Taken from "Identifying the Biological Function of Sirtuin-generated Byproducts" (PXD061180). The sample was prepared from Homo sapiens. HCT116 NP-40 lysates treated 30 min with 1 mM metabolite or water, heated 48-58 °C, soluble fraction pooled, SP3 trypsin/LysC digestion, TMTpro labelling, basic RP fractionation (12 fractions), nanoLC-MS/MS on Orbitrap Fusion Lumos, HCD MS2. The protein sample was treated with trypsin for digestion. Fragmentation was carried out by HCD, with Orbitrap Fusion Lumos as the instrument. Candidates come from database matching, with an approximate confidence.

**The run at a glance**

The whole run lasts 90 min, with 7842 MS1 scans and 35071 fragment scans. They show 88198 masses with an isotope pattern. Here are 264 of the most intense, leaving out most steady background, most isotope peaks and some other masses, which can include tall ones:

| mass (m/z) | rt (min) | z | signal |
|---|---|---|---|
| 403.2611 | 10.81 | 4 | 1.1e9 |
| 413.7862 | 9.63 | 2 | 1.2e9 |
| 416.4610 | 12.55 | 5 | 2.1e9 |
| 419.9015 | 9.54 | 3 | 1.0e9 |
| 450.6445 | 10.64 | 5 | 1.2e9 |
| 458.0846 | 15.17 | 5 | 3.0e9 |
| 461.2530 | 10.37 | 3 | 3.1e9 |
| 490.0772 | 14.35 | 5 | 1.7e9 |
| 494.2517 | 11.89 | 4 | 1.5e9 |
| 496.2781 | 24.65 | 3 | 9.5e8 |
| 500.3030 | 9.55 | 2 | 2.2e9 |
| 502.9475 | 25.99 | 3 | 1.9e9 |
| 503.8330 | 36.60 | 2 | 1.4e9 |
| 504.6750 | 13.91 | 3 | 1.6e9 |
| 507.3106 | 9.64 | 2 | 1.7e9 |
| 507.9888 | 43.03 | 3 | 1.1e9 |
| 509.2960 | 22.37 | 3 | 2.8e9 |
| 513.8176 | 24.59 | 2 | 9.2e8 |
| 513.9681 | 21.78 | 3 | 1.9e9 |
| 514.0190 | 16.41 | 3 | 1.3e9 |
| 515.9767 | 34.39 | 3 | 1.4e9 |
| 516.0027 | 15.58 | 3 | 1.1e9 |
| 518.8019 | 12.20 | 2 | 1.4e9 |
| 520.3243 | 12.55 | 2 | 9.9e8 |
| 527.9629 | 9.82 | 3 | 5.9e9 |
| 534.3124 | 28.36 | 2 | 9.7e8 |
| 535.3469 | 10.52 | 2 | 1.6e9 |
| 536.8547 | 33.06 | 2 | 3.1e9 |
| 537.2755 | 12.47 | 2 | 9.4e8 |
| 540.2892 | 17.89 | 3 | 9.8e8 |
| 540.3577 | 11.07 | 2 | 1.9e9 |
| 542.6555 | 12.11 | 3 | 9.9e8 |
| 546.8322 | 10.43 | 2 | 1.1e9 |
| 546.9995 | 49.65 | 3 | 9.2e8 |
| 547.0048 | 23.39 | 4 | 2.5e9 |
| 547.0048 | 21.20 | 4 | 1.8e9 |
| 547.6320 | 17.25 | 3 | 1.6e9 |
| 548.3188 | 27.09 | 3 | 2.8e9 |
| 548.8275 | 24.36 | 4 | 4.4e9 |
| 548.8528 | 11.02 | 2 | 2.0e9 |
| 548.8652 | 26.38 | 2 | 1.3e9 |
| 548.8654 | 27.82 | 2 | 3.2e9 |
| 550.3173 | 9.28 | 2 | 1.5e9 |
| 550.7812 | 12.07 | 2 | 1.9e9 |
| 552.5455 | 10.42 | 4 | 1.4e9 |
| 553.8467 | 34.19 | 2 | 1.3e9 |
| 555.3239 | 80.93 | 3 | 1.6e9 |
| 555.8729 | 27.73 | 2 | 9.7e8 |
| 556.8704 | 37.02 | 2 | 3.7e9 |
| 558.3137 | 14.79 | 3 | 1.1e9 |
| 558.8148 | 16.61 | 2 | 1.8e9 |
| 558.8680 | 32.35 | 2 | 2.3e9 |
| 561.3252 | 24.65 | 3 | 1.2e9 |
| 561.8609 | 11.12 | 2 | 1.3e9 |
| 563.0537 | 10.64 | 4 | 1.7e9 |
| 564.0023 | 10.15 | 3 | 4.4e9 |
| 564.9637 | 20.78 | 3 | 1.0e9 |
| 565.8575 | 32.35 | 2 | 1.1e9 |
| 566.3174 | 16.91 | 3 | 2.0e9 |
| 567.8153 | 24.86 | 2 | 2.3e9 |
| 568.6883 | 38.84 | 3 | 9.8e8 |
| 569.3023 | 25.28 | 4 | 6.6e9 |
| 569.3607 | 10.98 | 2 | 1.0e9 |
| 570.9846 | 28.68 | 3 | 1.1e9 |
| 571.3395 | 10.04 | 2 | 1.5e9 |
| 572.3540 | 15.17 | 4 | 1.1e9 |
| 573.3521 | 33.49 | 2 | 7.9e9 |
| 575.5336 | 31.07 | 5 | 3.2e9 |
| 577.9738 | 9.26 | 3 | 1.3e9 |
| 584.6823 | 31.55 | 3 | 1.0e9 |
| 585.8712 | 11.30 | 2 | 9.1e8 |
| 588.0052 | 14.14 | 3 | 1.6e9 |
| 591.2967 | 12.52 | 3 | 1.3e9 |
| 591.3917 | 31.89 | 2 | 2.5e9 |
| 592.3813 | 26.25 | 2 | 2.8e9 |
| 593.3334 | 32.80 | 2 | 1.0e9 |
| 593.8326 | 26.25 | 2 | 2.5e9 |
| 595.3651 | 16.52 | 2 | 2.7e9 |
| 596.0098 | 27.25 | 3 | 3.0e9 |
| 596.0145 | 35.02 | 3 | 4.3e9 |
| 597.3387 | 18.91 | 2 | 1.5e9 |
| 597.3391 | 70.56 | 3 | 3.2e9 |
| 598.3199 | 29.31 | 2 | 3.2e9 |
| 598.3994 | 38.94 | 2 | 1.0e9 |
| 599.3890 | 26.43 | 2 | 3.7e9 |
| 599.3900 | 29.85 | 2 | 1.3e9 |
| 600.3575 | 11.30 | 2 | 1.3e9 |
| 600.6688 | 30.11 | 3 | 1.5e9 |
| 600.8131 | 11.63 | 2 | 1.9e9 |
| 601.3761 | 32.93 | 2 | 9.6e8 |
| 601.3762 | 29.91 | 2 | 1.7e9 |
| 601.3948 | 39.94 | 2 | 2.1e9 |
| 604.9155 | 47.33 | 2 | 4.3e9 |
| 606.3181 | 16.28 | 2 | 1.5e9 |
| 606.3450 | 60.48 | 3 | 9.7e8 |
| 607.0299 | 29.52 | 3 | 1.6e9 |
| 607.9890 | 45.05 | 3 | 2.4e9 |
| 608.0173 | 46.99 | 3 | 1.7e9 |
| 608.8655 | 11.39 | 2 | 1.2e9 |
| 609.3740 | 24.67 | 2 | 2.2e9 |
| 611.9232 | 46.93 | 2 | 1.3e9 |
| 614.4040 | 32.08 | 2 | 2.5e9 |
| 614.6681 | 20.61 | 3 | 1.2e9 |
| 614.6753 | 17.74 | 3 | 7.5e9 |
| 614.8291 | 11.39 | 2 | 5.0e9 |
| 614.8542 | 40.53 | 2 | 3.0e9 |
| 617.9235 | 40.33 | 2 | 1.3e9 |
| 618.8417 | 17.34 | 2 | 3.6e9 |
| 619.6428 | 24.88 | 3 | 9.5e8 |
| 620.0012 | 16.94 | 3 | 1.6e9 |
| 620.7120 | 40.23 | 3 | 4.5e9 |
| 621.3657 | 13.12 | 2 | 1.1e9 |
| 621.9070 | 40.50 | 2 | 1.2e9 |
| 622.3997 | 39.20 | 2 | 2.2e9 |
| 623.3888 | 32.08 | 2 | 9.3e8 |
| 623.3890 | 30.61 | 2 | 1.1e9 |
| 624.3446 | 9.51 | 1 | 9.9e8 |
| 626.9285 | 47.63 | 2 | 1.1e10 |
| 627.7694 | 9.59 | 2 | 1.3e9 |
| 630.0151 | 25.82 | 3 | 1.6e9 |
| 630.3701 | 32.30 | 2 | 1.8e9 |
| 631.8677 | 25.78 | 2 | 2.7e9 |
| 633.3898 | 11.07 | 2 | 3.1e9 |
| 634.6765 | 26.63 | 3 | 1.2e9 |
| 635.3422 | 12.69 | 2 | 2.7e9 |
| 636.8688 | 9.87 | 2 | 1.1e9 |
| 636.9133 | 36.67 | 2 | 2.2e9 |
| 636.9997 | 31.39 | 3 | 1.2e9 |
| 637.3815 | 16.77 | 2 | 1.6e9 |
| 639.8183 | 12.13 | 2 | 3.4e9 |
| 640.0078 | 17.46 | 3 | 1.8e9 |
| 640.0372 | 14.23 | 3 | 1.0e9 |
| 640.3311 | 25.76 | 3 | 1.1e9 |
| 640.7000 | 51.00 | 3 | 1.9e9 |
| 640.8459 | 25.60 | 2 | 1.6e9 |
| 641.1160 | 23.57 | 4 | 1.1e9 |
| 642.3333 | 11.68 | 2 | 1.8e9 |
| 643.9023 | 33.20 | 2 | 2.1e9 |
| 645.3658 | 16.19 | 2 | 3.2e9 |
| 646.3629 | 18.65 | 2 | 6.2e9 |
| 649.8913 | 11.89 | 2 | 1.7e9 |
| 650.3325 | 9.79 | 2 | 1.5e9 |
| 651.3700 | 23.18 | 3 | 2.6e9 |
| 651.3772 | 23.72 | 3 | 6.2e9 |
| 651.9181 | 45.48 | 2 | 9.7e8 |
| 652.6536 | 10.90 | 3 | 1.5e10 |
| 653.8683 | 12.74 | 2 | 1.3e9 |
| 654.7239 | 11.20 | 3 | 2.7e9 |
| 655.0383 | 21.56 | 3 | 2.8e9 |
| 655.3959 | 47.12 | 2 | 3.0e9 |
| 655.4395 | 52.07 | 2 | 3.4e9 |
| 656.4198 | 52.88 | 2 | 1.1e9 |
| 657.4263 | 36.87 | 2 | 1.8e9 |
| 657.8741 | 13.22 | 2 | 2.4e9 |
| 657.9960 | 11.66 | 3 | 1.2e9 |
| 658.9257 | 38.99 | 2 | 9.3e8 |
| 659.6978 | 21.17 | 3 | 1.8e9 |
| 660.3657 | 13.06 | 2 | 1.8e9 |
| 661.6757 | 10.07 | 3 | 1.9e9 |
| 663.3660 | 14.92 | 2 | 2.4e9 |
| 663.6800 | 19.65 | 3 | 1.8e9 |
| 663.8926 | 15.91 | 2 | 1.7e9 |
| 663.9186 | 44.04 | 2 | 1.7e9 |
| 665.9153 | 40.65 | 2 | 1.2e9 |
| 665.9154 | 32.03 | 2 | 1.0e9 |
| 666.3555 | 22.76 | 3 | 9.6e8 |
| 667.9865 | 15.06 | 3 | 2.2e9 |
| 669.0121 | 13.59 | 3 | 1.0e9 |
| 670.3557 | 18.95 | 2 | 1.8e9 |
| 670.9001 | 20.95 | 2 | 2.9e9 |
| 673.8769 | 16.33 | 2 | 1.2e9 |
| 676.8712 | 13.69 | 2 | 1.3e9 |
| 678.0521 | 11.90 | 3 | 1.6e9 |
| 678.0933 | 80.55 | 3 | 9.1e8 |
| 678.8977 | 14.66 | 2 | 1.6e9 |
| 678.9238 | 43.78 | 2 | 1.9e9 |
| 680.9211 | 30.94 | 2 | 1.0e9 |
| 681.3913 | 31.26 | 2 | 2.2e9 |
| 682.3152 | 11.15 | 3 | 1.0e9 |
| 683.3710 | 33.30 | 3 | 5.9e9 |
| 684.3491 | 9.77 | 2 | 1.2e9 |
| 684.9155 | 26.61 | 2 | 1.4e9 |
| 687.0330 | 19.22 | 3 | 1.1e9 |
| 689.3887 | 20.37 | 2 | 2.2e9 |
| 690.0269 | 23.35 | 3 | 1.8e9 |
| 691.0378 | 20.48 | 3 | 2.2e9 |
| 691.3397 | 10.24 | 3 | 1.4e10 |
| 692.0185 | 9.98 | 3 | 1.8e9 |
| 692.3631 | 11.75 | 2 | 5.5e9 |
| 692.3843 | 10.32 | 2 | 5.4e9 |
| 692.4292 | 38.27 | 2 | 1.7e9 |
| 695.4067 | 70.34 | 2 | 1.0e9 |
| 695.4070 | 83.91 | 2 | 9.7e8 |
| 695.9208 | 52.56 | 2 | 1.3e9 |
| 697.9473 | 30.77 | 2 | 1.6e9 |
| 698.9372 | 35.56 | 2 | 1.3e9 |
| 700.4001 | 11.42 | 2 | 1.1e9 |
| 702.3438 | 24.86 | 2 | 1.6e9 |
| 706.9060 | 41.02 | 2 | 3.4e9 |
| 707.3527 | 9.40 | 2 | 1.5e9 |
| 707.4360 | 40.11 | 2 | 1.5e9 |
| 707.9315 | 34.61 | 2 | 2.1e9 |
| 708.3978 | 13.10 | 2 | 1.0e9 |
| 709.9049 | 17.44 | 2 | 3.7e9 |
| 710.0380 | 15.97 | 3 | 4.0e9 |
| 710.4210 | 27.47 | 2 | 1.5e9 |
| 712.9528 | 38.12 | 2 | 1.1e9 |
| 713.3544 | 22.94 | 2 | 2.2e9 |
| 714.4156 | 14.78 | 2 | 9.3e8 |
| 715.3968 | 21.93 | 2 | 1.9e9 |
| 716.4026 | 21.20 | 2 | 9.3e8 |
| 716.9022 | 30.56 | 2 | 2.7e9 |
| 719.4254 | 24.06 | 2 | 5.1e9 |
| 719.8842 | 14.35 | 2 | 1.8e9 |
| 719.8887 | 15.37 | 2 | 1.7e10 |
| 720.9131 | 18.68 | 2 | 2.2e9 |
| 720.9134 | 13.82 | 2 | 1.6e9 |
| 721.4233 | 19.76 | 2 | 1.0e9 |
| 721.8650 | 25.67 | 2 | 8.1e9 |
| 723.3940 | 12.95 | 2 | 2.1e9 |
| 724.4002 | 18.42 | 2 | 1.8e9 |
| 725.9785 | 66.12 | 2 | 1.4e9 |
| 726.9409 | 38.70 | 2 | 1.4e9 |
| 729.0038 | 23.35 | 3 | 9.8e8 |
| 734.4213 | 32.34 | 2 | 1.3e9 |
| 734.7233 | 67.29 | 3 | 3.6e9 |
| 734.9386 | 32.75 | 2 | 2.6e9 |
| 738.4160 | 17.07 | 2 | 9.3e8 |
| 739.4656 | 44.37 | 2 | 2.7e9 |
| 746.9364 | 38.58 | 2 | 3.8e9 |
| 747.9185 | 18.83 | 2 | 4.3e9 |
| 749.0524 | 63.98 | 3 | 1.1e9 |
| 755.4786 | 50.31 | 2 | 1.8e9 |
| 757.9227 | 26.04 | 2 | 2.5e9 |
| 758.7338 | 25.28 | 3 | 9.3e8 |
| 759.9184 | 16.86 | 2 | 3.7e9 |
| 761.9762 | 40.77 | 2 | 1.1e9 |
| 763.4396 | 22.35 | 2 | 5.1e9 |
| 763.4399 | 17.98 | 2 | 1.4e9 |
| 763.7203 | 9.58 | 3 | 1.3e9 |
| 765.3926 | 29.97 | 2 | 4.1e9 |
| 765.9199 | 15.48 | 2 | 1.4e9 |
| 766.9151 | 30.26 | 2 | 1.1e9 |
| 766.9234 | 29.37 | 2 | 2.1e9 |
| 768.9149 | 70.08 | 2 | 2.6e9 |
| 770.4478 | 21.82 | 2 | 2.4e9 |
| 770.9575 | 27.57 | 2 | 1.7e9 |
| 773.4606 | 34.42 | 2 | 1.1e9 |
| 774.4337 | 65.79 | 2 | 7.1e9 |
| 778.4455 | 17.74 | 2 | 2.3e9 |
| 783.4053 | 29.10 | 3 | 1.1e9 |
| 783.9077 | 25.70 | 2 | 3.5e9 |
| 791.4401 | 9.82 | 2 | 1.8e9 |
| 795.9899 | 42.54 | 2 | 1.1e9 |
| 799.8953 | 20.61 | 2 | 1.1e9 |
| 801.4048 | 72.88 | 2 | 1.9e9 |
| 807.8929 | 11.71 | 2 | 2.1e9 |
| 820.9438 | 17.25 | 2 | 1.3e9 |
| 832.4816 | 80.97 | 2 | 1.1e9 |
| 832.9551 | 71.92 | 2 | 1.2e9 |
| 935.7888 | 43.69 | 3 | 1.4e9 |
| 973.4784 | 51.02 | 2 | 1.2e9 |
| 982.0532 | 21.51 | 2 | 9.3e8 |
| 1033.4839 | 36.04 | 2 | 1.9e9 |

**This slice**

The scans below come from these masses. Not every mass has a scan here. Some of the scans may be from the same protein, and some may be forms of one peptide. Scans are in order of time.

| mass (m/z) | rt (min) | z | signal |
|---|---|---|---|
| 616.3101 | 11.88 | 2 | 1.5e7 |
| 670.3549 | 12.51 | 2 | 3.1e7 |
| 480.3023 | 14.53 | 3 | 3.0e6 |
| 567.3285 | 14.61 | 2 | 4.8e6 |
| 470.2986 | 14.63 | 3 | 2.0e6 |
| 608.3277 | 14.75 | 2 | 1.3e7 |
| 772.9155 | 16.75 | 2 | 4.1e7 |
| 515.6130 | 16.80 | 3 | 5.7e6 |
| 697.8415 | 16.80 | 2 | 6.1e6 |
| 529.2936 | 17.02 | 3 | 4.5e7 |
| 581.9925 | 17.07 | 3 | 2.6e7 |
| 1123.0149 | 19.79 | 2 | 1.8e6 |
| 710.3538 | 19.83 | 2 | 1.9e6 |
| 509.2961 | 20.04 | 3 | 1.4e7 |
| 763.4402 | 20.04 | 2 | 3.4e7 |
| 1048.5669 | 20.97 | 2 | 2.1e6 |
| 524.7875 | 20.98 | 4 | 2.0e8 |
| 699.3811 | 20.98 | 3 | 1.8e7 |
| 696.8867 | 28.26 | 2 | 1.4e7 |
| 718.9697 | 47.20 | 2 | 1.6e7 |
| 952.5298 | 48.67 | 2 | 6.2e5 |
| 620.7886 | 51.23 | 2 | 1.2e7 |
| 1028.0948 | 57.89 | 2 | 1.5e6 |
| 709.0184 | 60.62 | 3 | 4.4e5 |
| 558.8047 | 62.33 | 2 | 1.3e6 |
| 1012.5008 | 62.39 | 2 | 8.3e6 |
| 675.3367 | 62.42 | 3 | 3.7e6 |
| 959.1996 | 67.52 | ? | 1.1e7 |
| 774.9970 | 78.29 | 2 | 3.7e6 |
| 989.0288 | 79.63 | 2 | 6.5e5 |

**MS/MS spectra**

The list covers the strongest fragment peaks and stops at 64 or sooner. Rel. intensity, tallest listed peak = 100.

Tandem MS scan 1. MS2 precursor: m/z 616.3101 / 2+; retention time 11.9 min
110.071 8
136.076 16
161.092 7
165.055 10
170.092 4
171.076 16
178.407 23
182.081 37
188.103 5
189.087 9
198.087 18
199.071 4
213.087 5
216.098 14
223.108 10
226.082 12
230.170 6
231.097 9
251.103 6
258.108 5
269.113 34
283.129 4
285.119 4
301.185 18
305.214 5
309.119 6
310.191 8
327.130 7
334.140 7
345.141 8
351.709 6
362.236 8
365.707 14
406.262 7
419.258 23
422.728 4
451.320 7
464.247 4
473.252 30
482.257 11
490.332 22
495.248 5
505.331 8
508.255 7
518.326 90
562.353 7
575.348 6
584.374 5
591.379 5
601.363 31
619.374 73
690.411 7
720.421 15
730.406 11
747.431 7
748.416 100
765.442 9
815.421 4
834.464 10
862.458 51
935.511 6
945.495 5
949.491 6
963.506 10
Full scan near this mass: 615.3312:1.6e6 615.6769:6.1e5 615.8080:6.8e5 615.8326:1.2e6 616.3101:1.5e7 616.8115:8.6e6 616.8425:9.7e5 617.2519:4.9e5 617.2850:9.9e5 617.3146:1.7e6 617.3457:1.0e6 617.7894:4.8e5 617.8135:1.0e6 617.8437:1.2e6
Best hit: [TMTpro]-GGVTENTSY
Est. probability: 99%
Peaks accounted for:
136.076: Imm-Y
161.092: internal TS-CO
171.076: internal TS-H2O
182.081: y1
188.103: internal NT-CO
189.087: internal TS
198.087: internal NT-H2O
213.087: internal TE-H2O
216.098: internal NT
231.097: internal TE
251.103: y2-H2O
269.113: y2
305.214: whole tag
327.130: internal TEN-H2O
345.141: internal TEN
362.236: b1
419.258: b2
490.332: a3
518.326: b3
591.379: a4
601.363: b4-H2O
619.374: b4
720.421: a5
730.406: b5-H2O
748.416: b5
834.464: a6
862.458: b6
935.511: a7
945.495: b7-H2O
963.506: b7

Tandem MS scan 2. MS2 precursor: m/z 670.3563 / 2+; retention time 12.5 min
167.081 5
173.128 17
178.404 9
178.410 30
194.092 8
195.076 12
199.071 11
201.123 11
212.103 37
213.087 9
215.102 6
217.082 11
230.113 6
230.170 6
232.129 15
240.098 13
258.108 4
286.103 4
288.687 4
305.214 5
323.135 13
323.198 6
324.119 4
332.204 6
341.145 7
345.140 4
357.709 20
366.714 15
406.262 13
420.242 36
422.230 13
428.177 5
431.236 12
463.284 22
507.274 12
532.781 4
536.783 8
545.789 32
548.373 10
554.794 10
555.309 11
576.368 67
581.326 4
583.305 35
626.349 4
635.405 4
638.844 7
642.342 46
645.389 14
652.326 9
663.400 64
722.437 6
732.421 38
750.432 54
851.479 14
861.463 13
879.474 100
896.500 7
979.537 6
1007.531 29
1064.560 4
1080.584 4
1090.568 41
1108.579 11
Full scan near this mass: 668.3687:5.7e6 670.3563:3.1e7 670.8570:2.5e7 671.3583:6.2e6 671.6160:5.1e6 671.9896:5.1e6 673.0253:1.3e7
Best hit: [TMTpro]-TGLSSEQTVN
Est. probability: 99%
Peaks accounted for:
173.128: internal LS-CO
199.071: internal SE-H2O
201.123: internal LS
212.103: internal QT-H2O
215.102: y2-NH3
217.082: internal SE
230.113: internal QT
232.129: y2
240.098: internal EQ-H2O
258.108: internal EQ
305.214: whole tag
345.140: internal SEQ
406.262: b1
463.284: b2
548.373: a3
576.368: b3
635.405: a4
645.389: b4-H2O
663.400: b4
722.437: a5
732.421: b5-H2O
750.432: b5
851.479: a6
861.463: b6-H2O
879.474: b6
979.537: a7
1007.531: b7
1080.584: a8
1090.568: b8-H2O
1108.579: b8

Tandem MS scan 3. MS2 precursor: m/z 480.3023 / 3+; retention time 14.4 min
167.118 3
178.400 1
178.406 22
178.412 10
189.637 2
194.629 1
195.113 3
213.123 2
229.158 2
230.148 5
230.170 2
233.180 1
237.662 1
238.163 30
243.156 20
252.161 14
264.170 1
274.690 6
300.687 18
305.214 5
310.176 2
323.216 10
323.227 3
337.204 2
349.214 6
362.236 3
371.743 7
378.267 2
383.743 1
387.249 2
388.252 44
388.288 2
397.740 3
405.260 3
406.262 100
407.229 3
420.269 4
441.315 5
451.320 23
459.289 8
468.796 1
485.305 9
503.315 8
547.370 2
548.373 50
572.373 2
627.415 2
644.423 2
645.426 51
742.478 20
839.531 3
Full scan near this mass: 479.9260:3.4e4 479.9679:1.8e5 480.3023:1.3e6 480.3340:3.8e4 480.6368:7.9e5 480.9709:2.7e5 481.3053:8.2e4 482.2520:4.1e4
Best hit: [TMTpro]-TPPPPPPK[TMTpro]
Est. probability: 99%
Peaks accounted for:
167.118: internal PP-CO
195.113: internal PP
274.690: y2^2
305.214: whole tag
323.216: y3^2
371.743: y4^2
378.267: a1
406.262: b1
420.269: y5^2
451.320: y1
468.796: y6^2
485.305: b2-H2O
503.315: b2
548.373: y2
572.373: a3
627.415: y3-H2O
645.426: y3
742.478: y4
839.531: y5

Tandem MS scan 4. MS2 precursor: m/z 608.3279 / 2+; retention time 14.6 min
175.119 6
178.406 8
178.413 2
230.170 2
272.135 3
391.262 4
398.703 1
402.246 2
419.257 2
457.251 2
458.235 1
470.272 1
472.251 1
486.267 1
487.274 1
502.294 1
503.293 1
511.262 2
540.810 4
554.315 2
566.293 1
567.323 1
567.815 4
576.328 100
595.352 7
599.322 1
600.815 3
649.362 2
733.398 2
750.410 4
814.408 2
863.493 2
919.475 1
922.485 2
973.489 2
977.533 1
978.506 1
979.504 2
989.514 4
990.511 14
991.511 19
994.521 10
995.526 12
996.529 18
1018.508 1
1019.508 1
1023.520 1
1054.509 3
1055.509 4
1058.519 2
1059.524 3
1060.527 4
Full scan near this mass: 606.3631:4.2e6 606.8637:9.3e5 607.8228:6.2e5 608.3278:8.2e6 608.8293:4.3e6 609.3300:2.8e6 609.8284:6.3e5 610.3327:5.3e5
Best hit: [TMTpro]-NM[Oxidation]FTINR
Est. probability: 90%
Peaks accounted for:
175.119: y1
272.135: y2-NH3
391.262: a1
402.246: y3
419.257: b1
486.267: y4-NH3
502.294: b2-CH4SO
503.293: y4
566.293: b2
576.328: prec-CH4SO^2
599.322: prec-H2O^2
649.362: b3-CH4SO
733.398: y6-CH4SO
750.410: b4-CH4SO
814.408: b4
863.493: b5-CH4SO
977.533: b6-CH4SO
1023.520: b6-H2O

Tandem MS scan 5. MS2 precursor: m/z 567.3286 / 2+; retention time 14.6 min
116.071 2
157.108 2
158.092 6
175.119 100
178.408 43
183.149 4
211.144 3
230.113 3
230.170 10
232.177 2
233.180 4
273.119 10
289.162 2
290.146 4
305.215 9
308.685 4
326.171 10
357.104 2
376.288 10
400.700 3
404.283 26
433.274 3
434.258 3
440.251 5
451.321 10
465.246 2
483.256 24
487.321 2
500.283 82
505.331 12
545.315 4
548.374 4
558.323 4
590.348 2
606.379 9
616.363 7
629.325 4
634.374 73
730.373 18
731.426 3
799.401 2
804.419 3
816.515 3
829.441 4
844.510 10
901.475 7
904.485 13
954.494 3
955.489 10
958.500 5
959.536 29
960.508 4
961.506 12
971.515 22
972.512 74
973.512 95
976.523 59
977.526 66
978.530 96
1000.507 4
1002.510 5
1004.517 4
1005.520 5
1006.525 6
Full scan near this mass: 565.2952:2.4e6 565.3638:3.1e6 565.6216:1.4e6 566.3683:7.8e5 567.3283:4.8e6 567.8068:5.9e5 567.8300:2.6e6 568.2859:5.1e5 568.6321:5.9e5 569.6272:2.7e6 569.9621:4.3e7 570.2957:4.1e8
Best hit: [TMTpro]-VTEPLDR
Est. probability: 99%
Peaks accounted for:
157.108: y1-H2O
158.092: y1-NH3
175.119: y1
183.149: internal PL-CO
211.144: internal PL
273.119: y2-NH3
290.146: y2
305.215: whole tag
326.171: internal PLD
376.288: a1
404.283: b1
483.256: y4-NH3
487.321: b2-H2O
500.283: y4
505.331: b2
558.323: prec-H2O^2
606.379: a3
616.363: b3-H2O
629.325: y5
634.374: b3
730.373: y6
731.426: b4
816.515: a5
844.510: b5
959.536: b6

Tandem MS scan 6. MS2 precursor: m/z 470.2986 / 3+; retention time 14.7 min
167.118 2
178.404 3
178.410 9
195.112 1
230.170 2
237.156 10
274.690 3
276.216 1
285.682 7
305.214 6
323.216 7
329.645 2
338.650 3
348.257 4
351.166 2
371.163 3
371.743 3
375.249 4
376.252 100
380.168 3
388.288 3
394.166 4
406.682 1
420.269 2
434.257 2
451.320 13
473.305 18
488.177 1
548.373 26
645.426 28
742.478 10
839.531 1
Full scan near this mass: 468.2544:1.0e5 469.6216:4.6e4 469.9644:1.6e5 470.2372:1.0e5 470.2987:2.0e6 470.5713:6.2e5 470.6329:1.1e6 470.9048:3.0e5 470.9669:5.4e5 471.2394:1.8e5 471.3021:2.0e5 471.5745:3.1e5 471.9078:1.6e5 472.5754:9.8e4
Best hit: [TMTpro]-APPPPPPK[TMTpro]
Est. probability: 99%
Peaks accounted for:
167.118: internal PP-CO
195.112: internal PP
274.690: y2^2
305.214: whole tag
323.216: y3^2
348.257: a1
371.743: y4^2
376.252: b1
420.269: y5^2
451.320: y1
473.305: b2
548.373: y2
645.426: y3
742.478: y4
839.531: y5

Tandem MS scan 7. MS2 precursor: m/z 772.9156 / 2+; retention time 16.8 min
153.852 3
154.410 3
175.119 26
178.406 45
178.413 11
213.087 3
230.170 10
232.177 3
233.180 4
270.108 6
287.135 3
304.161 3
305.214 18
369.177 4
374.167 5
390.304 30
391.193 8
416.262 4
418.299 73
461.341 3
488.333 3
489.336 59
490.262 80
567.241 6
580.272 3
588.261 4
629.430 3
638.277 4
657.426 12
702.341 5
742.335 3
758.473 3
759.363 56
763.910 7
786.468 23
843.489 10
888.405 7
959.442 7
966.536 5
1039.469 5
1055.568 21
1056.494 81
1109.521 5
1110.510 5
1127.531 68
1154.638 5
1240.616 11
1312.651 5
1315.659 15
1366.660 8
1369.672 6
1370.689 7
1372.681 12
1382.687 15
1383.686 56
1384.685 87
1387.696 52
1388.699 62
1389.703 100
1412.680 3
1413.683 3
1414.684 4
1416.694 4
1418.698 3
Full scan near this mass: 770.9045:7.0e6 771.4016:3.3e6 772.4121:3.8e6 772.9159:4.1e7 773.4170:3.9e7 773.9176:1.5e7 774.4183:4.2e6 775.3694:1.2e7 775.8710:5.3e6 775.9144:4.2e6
Best hit: [TMTpro]-IAPAEGPDVSER
Est. probability: 99%
Peaks accounted for:
175.119: y1
213.087: internal PD
270.108: internal GPD
287.135: y2-NH3
304.161: y2
305.214: whole tag
369.177: internal APAE
374.167: y3-NH3
390.304: a1
391.193: y3
418.299: b1
461.341: a2
489.336: b2
490.262: y4
567.241: internal PAEGPD
588.261: y5-NH3
629.430: a4
657.426: b4
702.341: y6
742.335: y7-NH3
758.473: a5
759.363: y7
763.910: prec-H2O^2
786.468: b5
843.489: b6
888.405: y8
959.442: y9
1039.469: y10-NH3
1055.568: b8
1056.494: y10
1109.521: y11-H2O
1110.510: y11-NH3
1127.531: y11
1154.638: b9

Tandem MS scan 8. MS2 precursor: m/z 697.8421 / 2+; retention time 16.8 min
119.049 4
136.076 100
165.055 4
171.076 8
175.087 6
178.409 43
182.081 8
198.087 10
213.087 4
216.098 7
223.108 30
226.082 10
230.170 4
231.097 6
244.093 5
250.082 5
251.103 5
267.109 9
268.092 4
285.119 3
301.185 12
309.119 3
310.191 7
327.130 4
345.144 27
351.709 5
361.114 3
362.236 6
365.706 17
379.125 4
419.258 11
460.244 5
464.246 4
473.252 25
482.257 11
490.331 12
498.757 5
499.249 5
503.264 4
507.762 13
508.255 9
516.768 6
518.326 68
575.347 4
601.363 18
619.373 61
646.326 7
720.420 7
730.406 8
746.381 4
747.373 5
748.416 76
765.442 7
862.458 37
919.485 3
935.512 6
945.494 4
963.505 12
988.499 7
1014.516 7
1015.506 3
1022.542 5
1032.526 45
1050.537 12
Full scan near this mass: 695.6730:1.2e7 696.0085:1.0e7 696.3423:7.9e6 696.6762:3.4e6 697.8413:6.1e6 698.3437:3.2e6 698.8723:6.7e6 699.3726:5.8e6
Against scan 1, this peptide measures about 163.06 Da heavier. The peaks in common include scan 1's b1, b2, b3, b4, b5, b6, b7 and y1.
Best hit: [TMTpro]-GGVTENTSYY
Est. probability: 99%
Peaks accounted for:
136.076: Imm-Y
182.081: y1
198.087: internal NT-H2O
213.087: internal TE-H2O
216.098: internal NT
223.108: internal SY-CO
226.082: internal EN-H2O
231.097: internal TE
244.093: internal EN
251.103: internal SY
345.144: y2
362.236: b1
419.258: b2
490.331: a3
518.326: b3
601.363: b4-H2O
619.373: b4
720.420: a5
730.406: b5-H2O
748.416: b5
862.458: b6
935.512: a7
945.494: b7-H2O
963.505: b7
1022.542: a8
1032.526: b8-H2O
1050.537: b8

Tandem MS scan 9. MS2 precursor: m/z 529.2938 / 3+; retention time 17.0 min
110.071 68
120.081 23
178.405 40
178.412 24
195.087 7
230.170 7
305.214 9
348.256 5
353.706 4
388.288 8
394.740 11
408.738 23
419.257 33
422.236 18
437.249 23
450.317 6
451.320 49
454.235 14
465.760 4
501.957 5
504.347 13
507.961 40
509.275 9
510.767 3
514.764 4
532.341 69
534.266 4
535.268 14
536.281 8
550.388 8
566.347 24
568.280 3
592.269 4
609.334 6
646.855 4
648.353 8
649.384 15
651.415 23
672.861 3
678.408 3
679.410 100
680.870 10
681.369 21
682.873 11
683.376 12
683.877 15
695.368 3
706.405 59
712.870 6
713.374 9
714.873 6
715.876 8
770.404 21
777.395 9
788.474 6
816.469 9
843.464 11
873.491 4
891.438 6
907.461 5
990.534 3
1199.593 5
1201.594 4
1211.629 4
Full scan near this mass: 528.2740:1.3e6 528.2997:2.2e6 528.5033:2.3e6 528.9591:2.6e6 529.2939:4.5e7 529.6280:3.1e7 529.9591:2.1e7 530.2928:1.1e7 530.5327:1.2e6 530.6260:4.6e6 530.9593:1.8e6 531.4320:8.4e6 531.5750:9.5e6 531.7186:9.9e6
Best hit: [TMTpro]-NLFHGM[Oxidation]DK[TMTpro]
Est. probability: 99%
Peaks accounted for:
110.071: Imm-H
120.081: Imm-F
195.087: internal HG
305.214: whole tag
408.738: b4^2
419.257: b1
422.236: y5-CH4SO^2
437.249: b5^2
451.320: y1
454.235: y5^2
504.347: a2
507.961: prec-CH4SO^3
510.767: b6^2
532.341: b2
566.347: y2
568.280: b7^2
649.384: y3-CH4SO
651.415: a3
679.410: b3
695.368: y3-H2O
706.405: y4-CH4SO
770.404: y4
788.474: a4
816.469: b4
843.464: y5-CH4SO
873.491: b5
907.461: y5
990.534: y6-CH4SO

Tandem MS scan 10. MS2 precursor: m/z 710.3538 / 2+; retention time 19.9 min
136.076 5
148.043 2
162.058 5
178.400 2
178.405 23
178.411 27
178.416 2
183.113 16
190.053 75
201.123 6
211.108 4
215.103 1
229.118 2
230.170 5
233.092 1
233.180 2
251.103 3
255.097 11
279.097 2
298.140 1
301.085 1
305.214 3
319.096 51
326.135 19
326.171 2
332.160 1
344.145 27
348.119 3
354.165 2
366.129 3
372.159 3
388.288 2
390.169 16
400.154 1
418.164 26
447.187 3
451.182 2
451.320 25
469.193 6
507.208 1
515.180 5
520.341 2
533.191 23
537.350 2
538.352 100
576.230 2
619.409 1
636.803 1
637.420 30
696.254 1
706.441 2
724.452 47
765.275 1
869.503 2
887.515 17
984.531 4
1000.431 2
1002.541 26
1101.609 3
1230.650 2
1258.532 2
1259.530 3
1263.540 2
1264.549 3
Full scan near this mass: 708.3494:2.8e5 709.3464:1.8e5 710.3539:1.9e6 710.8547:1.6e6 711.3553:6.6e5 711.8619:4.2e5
Best hit: [Acetyl]-M[Oxidation]EVDYSVSK[TMTpro]
Est. probability: 99%
Peaks accounted for:
136.076: Imm-Y
162.058: a1
190.053: b1
201.123: internal EV-CO
211.108: internal EV-H2O
215.103: internal VD
229.118: internal EV
233.092: internal YS-H2O
251.103: internal YS
255.097: b2-CH4SO
279.097: internal DY
301.085: b2-H2O
305.214: whole tag
319.096: b2
326.135: internal EVD-H2O
344.145: internal EVD
348.119: internal DYS-H2O
354.165: b3-CH4SO
366.129: internal DYS
390.169: a3
400.154: b3-H2O
418.164: b3
451.320: y1
469.193: b4-CH4SO
507.208: internal EVDY
515.180: b4-H2O
520.341: y2-H2O
533.191: b4
538.352: y2
619.409: y3-H2O
637.420: y3
696.254: b5
706.441: y4-H2O
724.452: y4
765.275: b6-H2O
869.503: y5-H2O
887.515: y5
984.531: y6-H2O
1002.541: y6
1101.609: y7
1230.650: y8

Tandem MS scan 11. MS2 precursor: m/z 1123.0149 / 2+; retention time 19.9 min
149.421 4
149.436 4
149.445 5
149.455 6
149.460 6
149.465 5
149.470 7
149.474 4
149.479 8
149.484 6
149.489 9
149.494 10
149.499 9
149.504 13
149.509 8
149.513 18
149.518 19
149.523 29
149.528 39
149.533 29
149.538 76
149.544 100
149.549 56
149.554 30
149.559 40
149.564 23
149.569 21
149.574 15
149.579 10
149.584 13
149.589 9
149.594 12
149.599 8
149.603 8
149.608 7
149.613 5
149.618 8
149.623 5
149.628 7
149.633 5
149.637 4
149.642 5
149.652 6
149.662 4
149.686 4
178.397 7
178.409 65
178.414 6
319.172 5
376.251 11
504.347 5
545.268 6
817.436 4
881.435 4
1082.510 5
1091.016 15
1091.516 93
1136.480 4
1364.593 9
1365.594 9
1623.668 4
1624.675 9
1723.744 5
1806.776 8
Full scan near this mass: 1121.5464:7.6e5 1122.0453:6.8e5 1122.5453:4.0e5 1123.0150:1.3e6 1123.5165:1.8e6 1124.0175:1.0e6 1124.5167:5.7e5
Best hit: [TMTpro]-AM[Oxidation]VGSDVELSC[Carbamidomethyl]AC[Carbamidomethyl]PEGSR
Est. probability: 90%
Peaks accounted for:
319.172: y3
376.251: b1
545.268: y5
817.436: b6-CH4SO
881.435: b6
1091.016: prec-CH4SO^2
1136.480: y10
1364.593: y12
1365.594: y12 13C
1623.668: y15
1624.675: y15 13C

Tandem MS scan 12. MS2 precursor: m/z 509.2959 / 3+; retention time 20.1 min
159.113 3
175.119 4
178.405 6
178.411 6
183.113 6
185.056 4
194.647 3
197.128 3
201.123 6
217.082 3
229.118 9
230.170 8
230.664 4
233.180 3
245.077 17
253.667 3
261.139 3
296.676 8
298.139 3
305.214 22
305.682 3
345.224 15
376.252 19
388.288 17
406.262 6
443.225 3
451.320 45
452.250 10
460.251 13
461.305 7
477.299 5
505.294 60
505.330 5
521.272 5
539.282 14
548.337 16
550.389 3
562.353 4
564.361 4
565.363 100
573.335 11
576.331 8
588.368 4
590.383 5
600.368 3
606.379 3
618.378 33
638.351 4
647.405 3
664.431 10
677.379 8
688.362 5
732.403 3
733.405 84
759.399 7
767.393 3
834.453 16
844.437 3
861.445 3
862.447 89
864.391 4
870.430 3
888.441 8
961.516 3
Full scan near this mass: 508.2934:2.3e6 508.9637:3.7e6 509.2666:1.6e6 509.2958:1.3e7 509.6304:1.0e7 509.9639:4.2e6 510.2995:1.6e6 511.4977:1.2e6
Best hit: [TMTpro]-AELDEVNK[TMTpro]
Est. probability: 99%
Peaks accounted for:
201.123: internal LD-CO
217.082: internal DE-CO
229.118: internal LD
245.077: internal DE
305.214: whole tag
376.252: b1
451.320: y1
477.299: a2
505.294: b2
548.337: y2-NH3
565.363: y2
590.383: a3
600.368: b3-H2O
618.378: b3
647.405: y3-NH3
664.431: y3
733.405: b4
834.453: a5
844.437: b5-H2O
862.447: b5
961.516: b6

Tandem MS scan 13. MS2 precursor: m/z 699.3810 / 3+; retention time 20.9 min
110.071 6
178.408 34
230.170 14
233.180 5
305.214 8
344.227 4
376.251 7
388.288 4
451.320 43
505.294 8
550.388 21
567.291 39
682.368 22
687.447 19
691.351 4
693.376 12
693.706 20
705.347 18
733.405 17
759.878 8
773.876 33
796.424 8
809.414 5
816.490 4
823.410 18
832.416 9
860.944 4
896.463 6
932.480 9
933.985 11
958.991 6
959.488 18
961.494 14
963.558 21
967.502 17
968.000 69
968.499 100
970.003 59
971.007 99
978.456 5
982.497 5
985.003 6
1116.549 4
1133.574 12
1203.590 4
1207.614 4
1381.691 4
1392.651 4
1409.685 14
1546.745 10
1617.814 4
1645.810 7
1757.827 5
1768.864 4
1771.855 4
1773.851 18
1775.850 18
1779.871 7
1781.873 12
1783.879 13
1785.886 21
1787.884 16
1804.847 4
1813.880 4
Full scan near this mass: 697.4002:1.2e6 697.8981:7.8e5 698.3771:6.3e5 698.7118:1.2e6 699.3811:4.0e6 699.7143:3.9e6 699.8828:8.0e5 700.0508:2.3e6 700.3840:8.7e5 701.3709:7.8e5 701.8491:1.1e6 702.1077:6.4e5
Best hit: [TMTpro]-AELDREDFEHVK[TMTpro]
Est. probability: 99%
Peaks accounted for:
110.071: Imm-H
305.214: whole tag
344.227: y3^2
376.251: b1
451.320: y1
505.294: b2
550.388: y2
567.291: b7^2
682.368: y8^2
687.447: y3
693.376: prec-H2O^3
693.706: prec-NH3^3
705.347: b9^2
733.405: b4
773.876: b10^2
796.424: y10^2
816.490: y4
823.410: b11^2
860.944: y11^2
963.558: y5
1116.549: b7-NH3
1133.574: b7
1381.691: a9
1392.651: b9-NH3
1409.685: b9
1546.745: b10
1617.814: a11
1645.810: b11

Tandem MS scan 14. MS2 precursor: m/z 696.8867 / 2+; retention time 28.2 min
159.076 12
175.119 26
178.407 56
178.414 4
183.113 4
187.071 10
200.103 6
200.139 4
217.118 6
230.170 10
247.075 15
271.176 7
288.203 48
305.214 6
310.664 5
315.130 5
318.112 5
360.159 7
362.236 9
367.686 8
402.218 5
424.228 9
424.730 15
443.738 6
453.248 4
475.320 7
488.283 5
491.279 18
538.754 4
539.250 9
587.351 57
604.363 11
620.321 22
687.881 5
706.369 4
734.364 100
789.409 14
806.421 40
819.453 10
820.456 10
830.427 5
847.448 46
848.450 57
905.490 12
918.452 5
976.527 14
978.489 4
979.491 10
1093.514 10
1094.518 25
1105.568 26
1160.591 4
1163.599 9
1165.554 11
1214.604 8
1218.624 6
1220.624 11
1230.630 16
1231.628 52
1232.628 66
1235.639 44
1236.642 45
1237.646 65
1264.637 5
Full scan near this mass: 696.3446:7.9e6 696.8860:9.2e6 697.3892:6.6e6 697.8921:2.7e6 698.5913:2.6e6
Best hit: [TMTpro]-GLESDVAELR
Est. probability: 99%
Peaks accounted for:
175.119: y1
271.176: y2-NH3
288.203: y2
305.214: whole tag
362.236: b1
475.320: b2
488.283: y4
587.351: y5
604.363: b3
687.881: prec-H2O^2
789.409: y7
806.421: b5
905.490: b6
918.452: y8
976.527: b7
1105.568: b8

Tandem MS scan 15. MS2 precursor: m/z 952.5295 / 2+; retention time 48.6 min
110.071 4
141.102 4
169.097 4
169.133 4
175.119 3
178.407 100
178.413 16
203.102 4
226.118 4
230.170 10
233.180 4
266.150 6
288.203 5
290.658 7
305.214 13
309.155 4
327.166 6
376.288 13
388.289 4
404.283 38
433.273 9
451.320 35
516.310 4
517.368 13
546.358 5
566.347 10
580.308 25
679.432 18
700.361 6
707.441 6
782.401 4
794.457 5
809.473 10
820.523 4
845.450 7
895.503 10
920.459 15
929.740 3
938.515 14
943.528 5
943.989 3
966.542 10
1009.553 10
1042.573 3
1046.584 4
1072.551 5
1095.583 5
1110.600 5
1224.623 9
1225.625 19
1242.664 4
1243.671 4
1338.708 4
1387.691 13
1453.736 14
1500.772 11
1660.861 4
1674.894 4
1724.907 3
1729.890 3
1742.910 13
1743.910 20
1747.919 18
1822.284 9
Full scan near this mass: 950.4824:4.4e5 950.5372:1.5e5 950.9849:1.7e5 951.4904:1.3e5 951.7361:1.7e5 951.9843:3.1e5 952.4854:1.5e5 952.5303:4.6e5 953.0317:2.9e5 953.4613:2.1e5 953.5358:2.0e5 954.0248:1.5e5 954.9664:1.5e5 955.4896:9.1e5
Best hit: [TMTpro]-VIYEEATDLDK[TMTpro]
Est. probability: 99%
Peaks accounted for:
305.214: whole tag
376.288: a1
404.283: b1
451.320: y1
517.368: b2
566.347: y2
679.432: y3
794.457: y4
809.473: b4
895.503: y5
938.515: b5
943.528: prec-H2O^2
966.542: y6
1009.553: b6
1095.583: y7
1110.600: b7
1224.623: y8
1225.625: b8
1338.708: b9
1387.691: y9
1453.736: b10
1500.772: y10

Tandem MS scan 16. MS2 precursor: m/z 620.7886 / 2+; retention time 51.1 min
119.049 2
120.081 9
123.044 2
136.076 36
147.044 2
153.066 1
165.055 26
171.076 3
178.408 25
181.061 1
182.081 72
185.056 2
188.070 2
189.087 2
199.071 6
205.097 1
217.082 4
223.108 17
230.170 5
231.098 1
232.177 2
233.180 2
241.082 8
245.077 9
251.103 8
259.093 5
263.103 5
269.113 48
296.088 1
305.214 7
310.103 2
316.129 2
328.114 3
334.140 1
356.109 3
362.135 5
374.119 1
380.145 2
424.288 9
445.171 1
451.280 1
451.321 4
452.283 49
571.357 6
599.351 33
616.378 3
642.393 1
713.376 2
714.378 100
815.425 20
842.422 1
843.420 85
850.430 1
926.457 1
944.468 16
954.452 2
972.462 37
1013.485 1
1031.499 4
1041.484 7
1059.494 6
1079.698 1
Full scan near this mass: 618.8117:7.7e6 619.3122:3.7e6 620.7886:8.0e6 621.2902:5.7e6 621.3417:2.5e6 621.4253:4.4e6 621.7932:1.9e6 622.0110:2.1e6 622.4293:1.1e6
Best hit: [TMTpro]-FFDEESY
Est. probability: 99%
Peaks accounted for:
120.081: Imm-F
136.076: Imm-Y
182.081: y1
189.087: internal ES-CO
199.071: internal ES-H2O
217.082: internal ES
231.098: internal EE-CO
241.082: internal EE-H2O
245.077: internal DE
251.103: y2-H2O
259.093: internal EE
263.103: internal FD
269.113: y2
305.214: whole tag
356.109: internal DEE-H2O
374.119: internal DEE
380.145: y3-H2O
424.288: a1
452.283: b1
571.357: a2
599.351: b2
714.378: b3
815.425: a4
843.420: b4
944.468: a5
954.452: b5-H2O
972.462: b5
1031.499: a6
1041.484: b6-H2O
1059.494: b6

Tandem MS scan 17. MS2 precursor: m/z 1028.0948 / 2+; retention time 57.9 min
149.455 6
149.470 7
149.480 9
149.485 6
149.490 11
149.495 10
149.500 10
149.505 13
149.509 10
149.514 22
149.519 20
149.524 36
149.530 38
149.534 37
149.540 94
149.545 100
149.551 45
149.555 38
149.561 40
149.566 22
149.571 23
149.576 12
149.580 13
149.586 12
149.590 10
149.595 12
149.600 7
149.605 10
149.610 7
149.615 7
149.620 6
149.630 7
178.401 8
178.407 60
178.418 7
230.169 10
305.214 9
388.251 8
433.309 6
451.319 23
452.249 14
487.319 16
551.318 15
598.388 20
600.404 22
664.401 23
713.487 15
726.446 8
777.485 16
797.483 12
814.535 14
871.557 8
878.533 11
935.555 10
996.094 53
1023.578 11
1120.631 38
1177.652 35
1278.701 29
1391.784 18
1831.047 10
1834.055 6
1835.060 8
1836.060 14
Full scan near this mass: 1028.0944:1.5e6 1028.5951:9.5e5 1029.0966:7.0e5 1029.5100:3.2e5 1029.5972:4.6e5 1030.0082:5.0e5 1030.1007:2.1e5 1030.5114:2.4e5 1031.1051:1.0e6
Best hit: [TMTpro]-M[Oxidation]VIITGPPEAQFK[TMTpro]
Est. probability: 99%
Peaks accounted for:
305.214: whole tag
433.309: y1-H2O
451.319: y1
452.249: b1
487.319: b2-CH4SO
551.318: b2
598.388: y2
600.404: b3-CH4SO
664.401: b3
713.487: b4-CH4SO
726.446: y3
777.485: b4
797.483: y4
814.535: b5-CH4SO
871.557: b6-CH4SO
878.533: b5
935.555: b6
996.094: prec-CH4SO^2
1023.578: y6
1120.631: y7
1177.652: y8
1278.701: y9
1391.784: y10

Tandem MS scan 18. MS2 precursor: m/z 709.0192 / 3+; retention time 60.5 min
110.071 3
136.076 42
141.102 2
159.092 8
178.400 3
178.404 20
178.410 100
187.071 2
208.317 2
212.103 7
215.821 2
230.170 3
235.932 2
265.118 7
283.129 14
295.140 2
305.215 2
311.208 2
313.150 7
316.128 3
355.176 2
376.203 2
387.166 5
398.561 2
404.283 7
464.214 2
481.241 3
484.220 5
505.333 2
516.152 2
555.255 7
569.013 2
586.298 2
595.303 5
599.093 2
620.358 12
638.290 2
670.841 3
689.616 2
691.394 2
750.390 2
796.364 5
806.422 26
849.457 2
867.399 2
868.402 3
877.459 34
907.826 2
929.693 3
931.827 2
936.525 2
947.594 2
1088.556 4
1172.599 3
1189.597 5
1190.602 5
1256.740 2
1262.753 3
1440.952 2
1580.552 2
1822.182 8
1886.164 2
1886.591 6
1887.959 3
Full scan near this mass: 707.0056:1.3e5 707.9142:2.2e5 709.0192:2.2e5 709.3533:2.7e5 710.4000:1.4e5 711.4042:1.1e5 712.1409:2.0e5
Best hit: [TMTpro]-VTDADAPNTPAWEAVYT
Est. probability: 99%
Peaks accounted for:
136.076: Imm-Y
159.092: Imm-W
265.118: y2-H2O
283.129: y2
295.140: internal PNT-H2O
305.215: whole tag
313.150: internal PNT
355.176: internal PAW
387.166: internal AWE
404.283: b1
481.241: internal PNTPA
484.220: internal PAWE
505.333: b2
555.255: internal PAWEA
620.358: b3
691.394: b4
806.422: b5
877.459: b6
1088.556: b8
1189.597: b9
1190.602: b9 13C

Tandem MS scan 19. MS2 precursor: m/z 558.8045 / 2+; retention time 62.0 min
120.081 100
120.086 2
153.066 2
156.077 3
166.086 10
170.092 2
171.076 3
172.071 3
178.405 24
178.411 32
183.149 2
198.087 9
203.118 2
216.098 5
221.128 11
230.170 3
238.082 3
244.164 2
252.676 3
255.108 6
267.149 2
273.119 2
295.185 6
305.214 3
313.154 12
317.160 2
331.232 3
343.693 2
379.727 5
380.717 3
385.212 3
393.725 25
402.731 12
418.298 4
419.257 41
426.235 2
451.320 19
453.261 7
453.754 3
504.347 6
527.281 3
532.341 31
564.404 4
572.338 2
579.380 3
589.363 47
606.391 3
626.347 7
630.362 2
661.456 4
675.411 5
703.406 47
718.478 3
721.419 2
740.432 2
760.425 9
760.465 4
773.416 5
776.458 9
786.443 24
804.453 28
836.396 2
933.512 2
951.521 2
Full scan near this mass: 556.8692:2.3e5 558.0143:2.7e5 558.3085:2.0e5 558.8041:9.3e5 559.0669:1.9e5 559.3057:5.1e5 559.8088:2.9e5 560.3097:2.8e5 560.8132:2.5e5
Best hit: [TMTpro]-NIGNTFF
Est. probability: 99%
Peaks accounted for:
120.081: Imm-F
166.086: y1
172.071: internal GN
198.087: internal NT-H2O
216.098: internal NT
255.108: internal GNT-H2O
273.119: internal GNT
305.214: whole tag
313.154: y2
419.257: b1
504.347: a2
532.341: b2
572.338: b3-NH3
589.363: b3
675.411: a4
703.406: b4
776.458: a5
786.443: b5-H2O
804.453: b5
933.512: b6-H2O
951.521: b6

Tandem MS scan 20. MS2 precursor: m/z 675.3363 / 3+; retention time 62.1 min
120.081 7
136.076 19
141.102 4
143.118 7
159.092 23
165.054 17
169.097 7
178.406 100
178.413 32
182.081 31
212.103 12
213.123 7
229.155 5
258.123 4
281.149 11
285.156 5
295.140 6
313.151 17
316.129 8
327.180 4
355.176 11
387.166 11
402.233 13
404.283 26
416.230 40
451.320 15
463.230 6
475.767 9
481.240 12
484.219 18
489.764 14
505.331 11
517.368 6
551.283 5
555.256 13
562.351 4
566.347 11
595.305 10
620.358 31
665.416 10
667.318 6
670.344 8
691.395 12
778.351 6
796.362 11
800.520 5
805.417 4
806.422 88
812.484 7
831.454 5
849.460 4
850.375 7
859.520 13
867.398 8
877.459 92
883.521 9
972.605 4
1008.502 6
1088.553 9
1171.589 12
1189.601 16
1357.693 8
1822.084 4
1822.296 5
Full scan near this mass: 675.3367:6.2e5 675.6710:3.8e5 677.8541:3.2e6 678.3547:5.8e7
Compared with scan 18, this peptide measures about 101.05 Da lighter. Recurring here: that scan's b1, b2, b3, b4, b5, b6, b8 and b9. Moved by the same mass: scan 18's y2 to 182.081 (y1 here).
Best hit: [TMTpro]-VTDADAPNTPAWEAVY
Est. probability: 99%
Peaks accounted for:
136.076: Imm-Y
141.102: internal AP-CO
159.092: Imm-W
169.097: internal AP
182.081: y1
212.103: internal PN
258.123: internal AW
281.149: y2
295.140: internal PNT-H2O
313.151: internal PNT
316.129: internal WE
355.176: internal PAW
387.166: internal AWE
404.283: b1
481.240: internal PNTPA
484.219: internal PAWE
505.331: b2
555.256: internal PAWEA
620.358: b3
667.318: internal PNTPAW
691.395: b4
806.422: b5
849.460: a6
877.459: b6
1088.553: b8
1171.589: b9-H2O
1189.601: b9
1357.693: b11

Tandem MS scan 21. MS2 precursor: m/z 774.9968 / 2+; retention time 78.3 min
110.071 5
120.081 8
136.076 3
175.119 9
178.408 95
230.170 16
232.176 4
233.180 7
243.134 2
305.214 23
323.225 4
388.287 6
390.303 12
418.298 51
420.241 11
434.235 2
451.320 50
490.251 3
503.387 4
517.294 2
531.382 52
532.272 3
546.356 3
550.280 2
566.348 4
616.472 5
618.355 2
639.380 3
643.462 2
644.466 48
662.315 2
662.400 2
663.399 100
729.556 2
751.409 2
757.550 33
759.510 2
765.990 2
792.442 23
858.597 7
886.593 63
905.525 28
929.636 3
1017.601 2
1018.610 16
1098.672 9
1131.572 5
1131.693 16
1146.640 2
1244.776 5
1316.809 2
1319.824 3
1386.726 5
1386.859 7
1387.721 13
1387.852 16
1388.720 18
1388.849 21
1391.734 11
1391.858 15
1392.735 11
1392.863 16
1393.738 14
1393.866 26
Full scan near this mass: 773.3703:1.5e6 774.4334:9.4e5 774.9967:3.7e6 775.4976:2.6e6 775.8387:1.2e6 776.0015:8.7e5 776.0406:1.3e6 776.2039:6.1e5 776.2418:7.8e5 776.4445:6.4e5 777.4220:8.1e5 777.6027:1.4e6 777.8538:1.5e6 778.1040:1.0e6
Best hit: [TMTpro]-LLILEPDK[TMTpro]
Est. probability: 99%
Peaks accounted for:
243.134: internal LE
305.214: whole tag
390.303: a1
418.298: b1
451.320: y1
503.387: a2
531.382: b2
566.348: y2
616.472: a3
644.466: b3
663.399: y3
729.556: a4
757.550: b4
765.990: prec-H2O^2
792.442: y4
858.597: a5
886.593: b5
905.525: y5
1018.610: y6
1098.672: b7
1131.693: y7

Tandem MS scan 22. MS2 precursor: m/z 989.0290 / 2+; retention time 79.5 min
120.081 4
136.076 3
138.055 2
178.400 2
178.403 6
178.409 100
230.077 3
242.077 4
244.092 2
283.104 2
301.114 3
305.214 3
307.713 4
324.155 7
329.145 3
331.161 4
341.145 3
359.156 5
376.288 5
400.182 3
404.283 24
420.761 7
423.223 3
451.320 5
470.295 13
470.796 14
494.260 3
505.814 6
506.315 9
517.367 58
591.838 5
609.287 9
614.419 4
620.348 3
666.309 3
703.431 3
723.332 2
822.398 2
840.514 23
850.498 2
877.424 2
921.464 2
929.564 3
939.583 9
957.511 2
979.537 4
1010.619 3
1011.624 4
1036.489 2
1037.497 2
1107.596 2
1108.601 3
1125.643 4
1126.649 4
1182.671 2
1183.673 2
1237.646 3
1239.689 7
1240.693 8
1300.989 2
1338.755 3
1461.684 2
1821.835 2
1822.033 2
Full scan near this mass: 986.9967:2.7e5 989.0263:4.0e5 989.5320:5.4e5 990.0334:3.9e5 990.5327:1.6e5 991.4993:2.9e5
Best hit: [TMTpro]-VLPPEVADGGVVDSGVY
Est. probability: 99%
Peaks accounted for:
136.076: Imm-Y
230.077: internal DGG
244.092: internal ADG
301.114: internal ADGG
305.214: whole tag
324.155: internal PPE
329.145: internal DGGV
359.156: internal VDSG
376.288: a1
404.283: b1
423.223: internal PPEV
494.260: internal PPEVA
517.367: b2
609.287: internal PPEVAD
614.419: b3
840.514: b5
939.583: b6
1010.619: b7
1125.643: b8
1126.649: b8 13C
1182.671: b9
1183.673: b9 13C
1239.689: b10
1240.693: b10 13C
1338.755: b11

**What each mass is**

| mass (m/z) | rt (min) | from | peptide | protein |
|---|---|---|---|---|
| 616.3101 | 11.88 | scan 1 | [TMTpro]-GGVTENTSY | GTF2F1 |
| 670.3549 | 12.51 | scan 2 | [TMTpro]-TGLSSEQTVN | GTF2F1 |
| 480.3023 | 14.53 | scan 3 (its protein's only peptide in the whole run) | [TMTpro]-TPPPPPPK[TMTpro] | DOCK1 (rests on one peptide) |
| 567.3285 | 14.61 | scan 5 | [TMTpro]-VTEPLDR | CDH1 |
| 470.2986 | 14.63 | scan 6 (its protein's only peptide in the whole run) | [TMTpro]-APPPPPPK[TMTpro] | DOCK5 (rests on one peptide) |
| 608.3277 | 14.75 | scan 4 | [TMTpro]-NM[Oxidation]FTINR | CDH1 |
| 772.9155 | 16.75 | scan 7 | [TMTpro]-IAPAEGPDVSER | IGF2BP2 |
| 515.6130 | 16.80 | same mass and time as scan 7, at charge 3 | [TMTpro]-IAPAEGPDVSER | IGF2BP2 |
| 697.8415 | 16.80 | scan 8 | [TMTpro]-GGVTENTSYY | GTF2F1 |
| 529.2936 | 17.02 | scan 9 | [TMTpro]-NLFHGM[Oxidation]DK[TMTpro] | EIF3M |
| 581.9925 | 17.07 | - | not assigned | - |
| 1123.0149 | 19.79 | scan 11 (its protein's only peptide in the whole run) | [TMTpro]-AM[Oxidation]VGSDVELSC[Carbamidomethyl]AC[Carbamidomethyl]PEGSR | ICOSLG (rests on one peptide) |
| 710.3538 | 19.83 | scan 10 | [Acetyl]-M[Oxidation]EVDYSVSK[TMTpro] | IGF2BP2 |
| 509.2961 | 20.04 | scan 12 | [TMTpro]-AELDEVNK[TMTpro] | LMNB2 |
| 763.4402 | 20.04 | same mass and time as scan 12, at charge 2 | [TMTpro]-AELDEVNK[TMTpro] | LMNB2 |
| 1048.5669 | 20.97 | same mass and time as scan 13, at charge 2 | [TMTpro]-AELDREDFEHVK[TMTpro] | CDH1 |
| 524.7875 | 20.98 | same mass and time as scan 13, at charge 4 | [TMTpro]-AELDREDFEHVK[TMTpro] | CDH1 |
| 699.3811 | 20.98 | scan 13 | [TMTpro]-AELDREDFEHVK[TMTpro] | CDH1 |
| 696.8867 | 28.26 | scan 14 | [TMTpro]-GLESDVAELR | LMNB2 |
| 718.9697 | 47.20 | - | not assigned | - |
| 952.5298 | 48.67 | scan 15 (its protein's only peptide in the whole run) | [TMTpro]-VIYEEATDLDK[TMTpro] | TCTN2 (rests on one peptide) |
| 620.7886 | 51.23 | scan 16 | [TMTpro]-FFDEESY | SSR4 |
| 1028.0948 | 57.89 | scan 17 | [TMTpro]-M[Oxidation]VIITGPPEAQFK[TMTpro] | IGF2BP2 (or a close relative) |
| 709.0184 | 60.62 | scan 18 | [TMTpro]-VTDADAPNTPAWEAVYT | CDH1 |
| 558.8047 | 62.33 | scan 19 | [TMTpro]-NIGNTFF | PPID |
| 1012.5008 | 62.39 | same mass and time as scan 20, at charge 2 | [TMTpro]-VTDADAPNTPAWEAVY | CDH1 |
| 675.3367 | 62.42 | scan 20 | [TMTpro]-VTDADAPNTPAWEAVY | CDH1 |
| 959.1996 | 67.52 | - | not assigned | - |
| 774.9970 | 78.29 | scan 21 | [TMTpro]-LLILEPDK[TMTpro] | EIF3M |
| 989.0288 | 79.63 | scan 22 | [TMTpro]-VLPPEVADGGVVDSGVY | BCAR1 |

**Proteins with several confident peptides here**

- Scans 1, 2 and 8: 3 peptides of General transcription factor IIF subunit 1 (GTF2F1, P35269). These scans cover residues 116-125 and 482-491 of its 517 residues.
- Scans 4, 5, 13, 18 and 20: 5 peptides of Cadherin-1 (CDH1, P12830). These scans cover residues 216-222, 315-321, 398-414 and 546-557 of its 882 residues.
- Scans 7, 10 and 17: 3 peptides of Insulin-like growth factor 2 mRNA-binding protein 2 (IGF2BP2, Q9Y6M1). These scans cover residues 69-77 and 463-487 of its 599 residues. 1 of the peptides could also come from a close relative.
- Scans 9 and 21: 2 peptides of Eukaryotic translation initiation factor 3 subunit M (EIF3M, Q7L2H7). These scans cover residues 71-78 and 108-115 of its 374 residues.
- Scans 12 and 14: 2 peptides of Lamin-B2 (LMNB2, Q03252). These scans cover residues 126-133 and 172-181 of its 620 residues.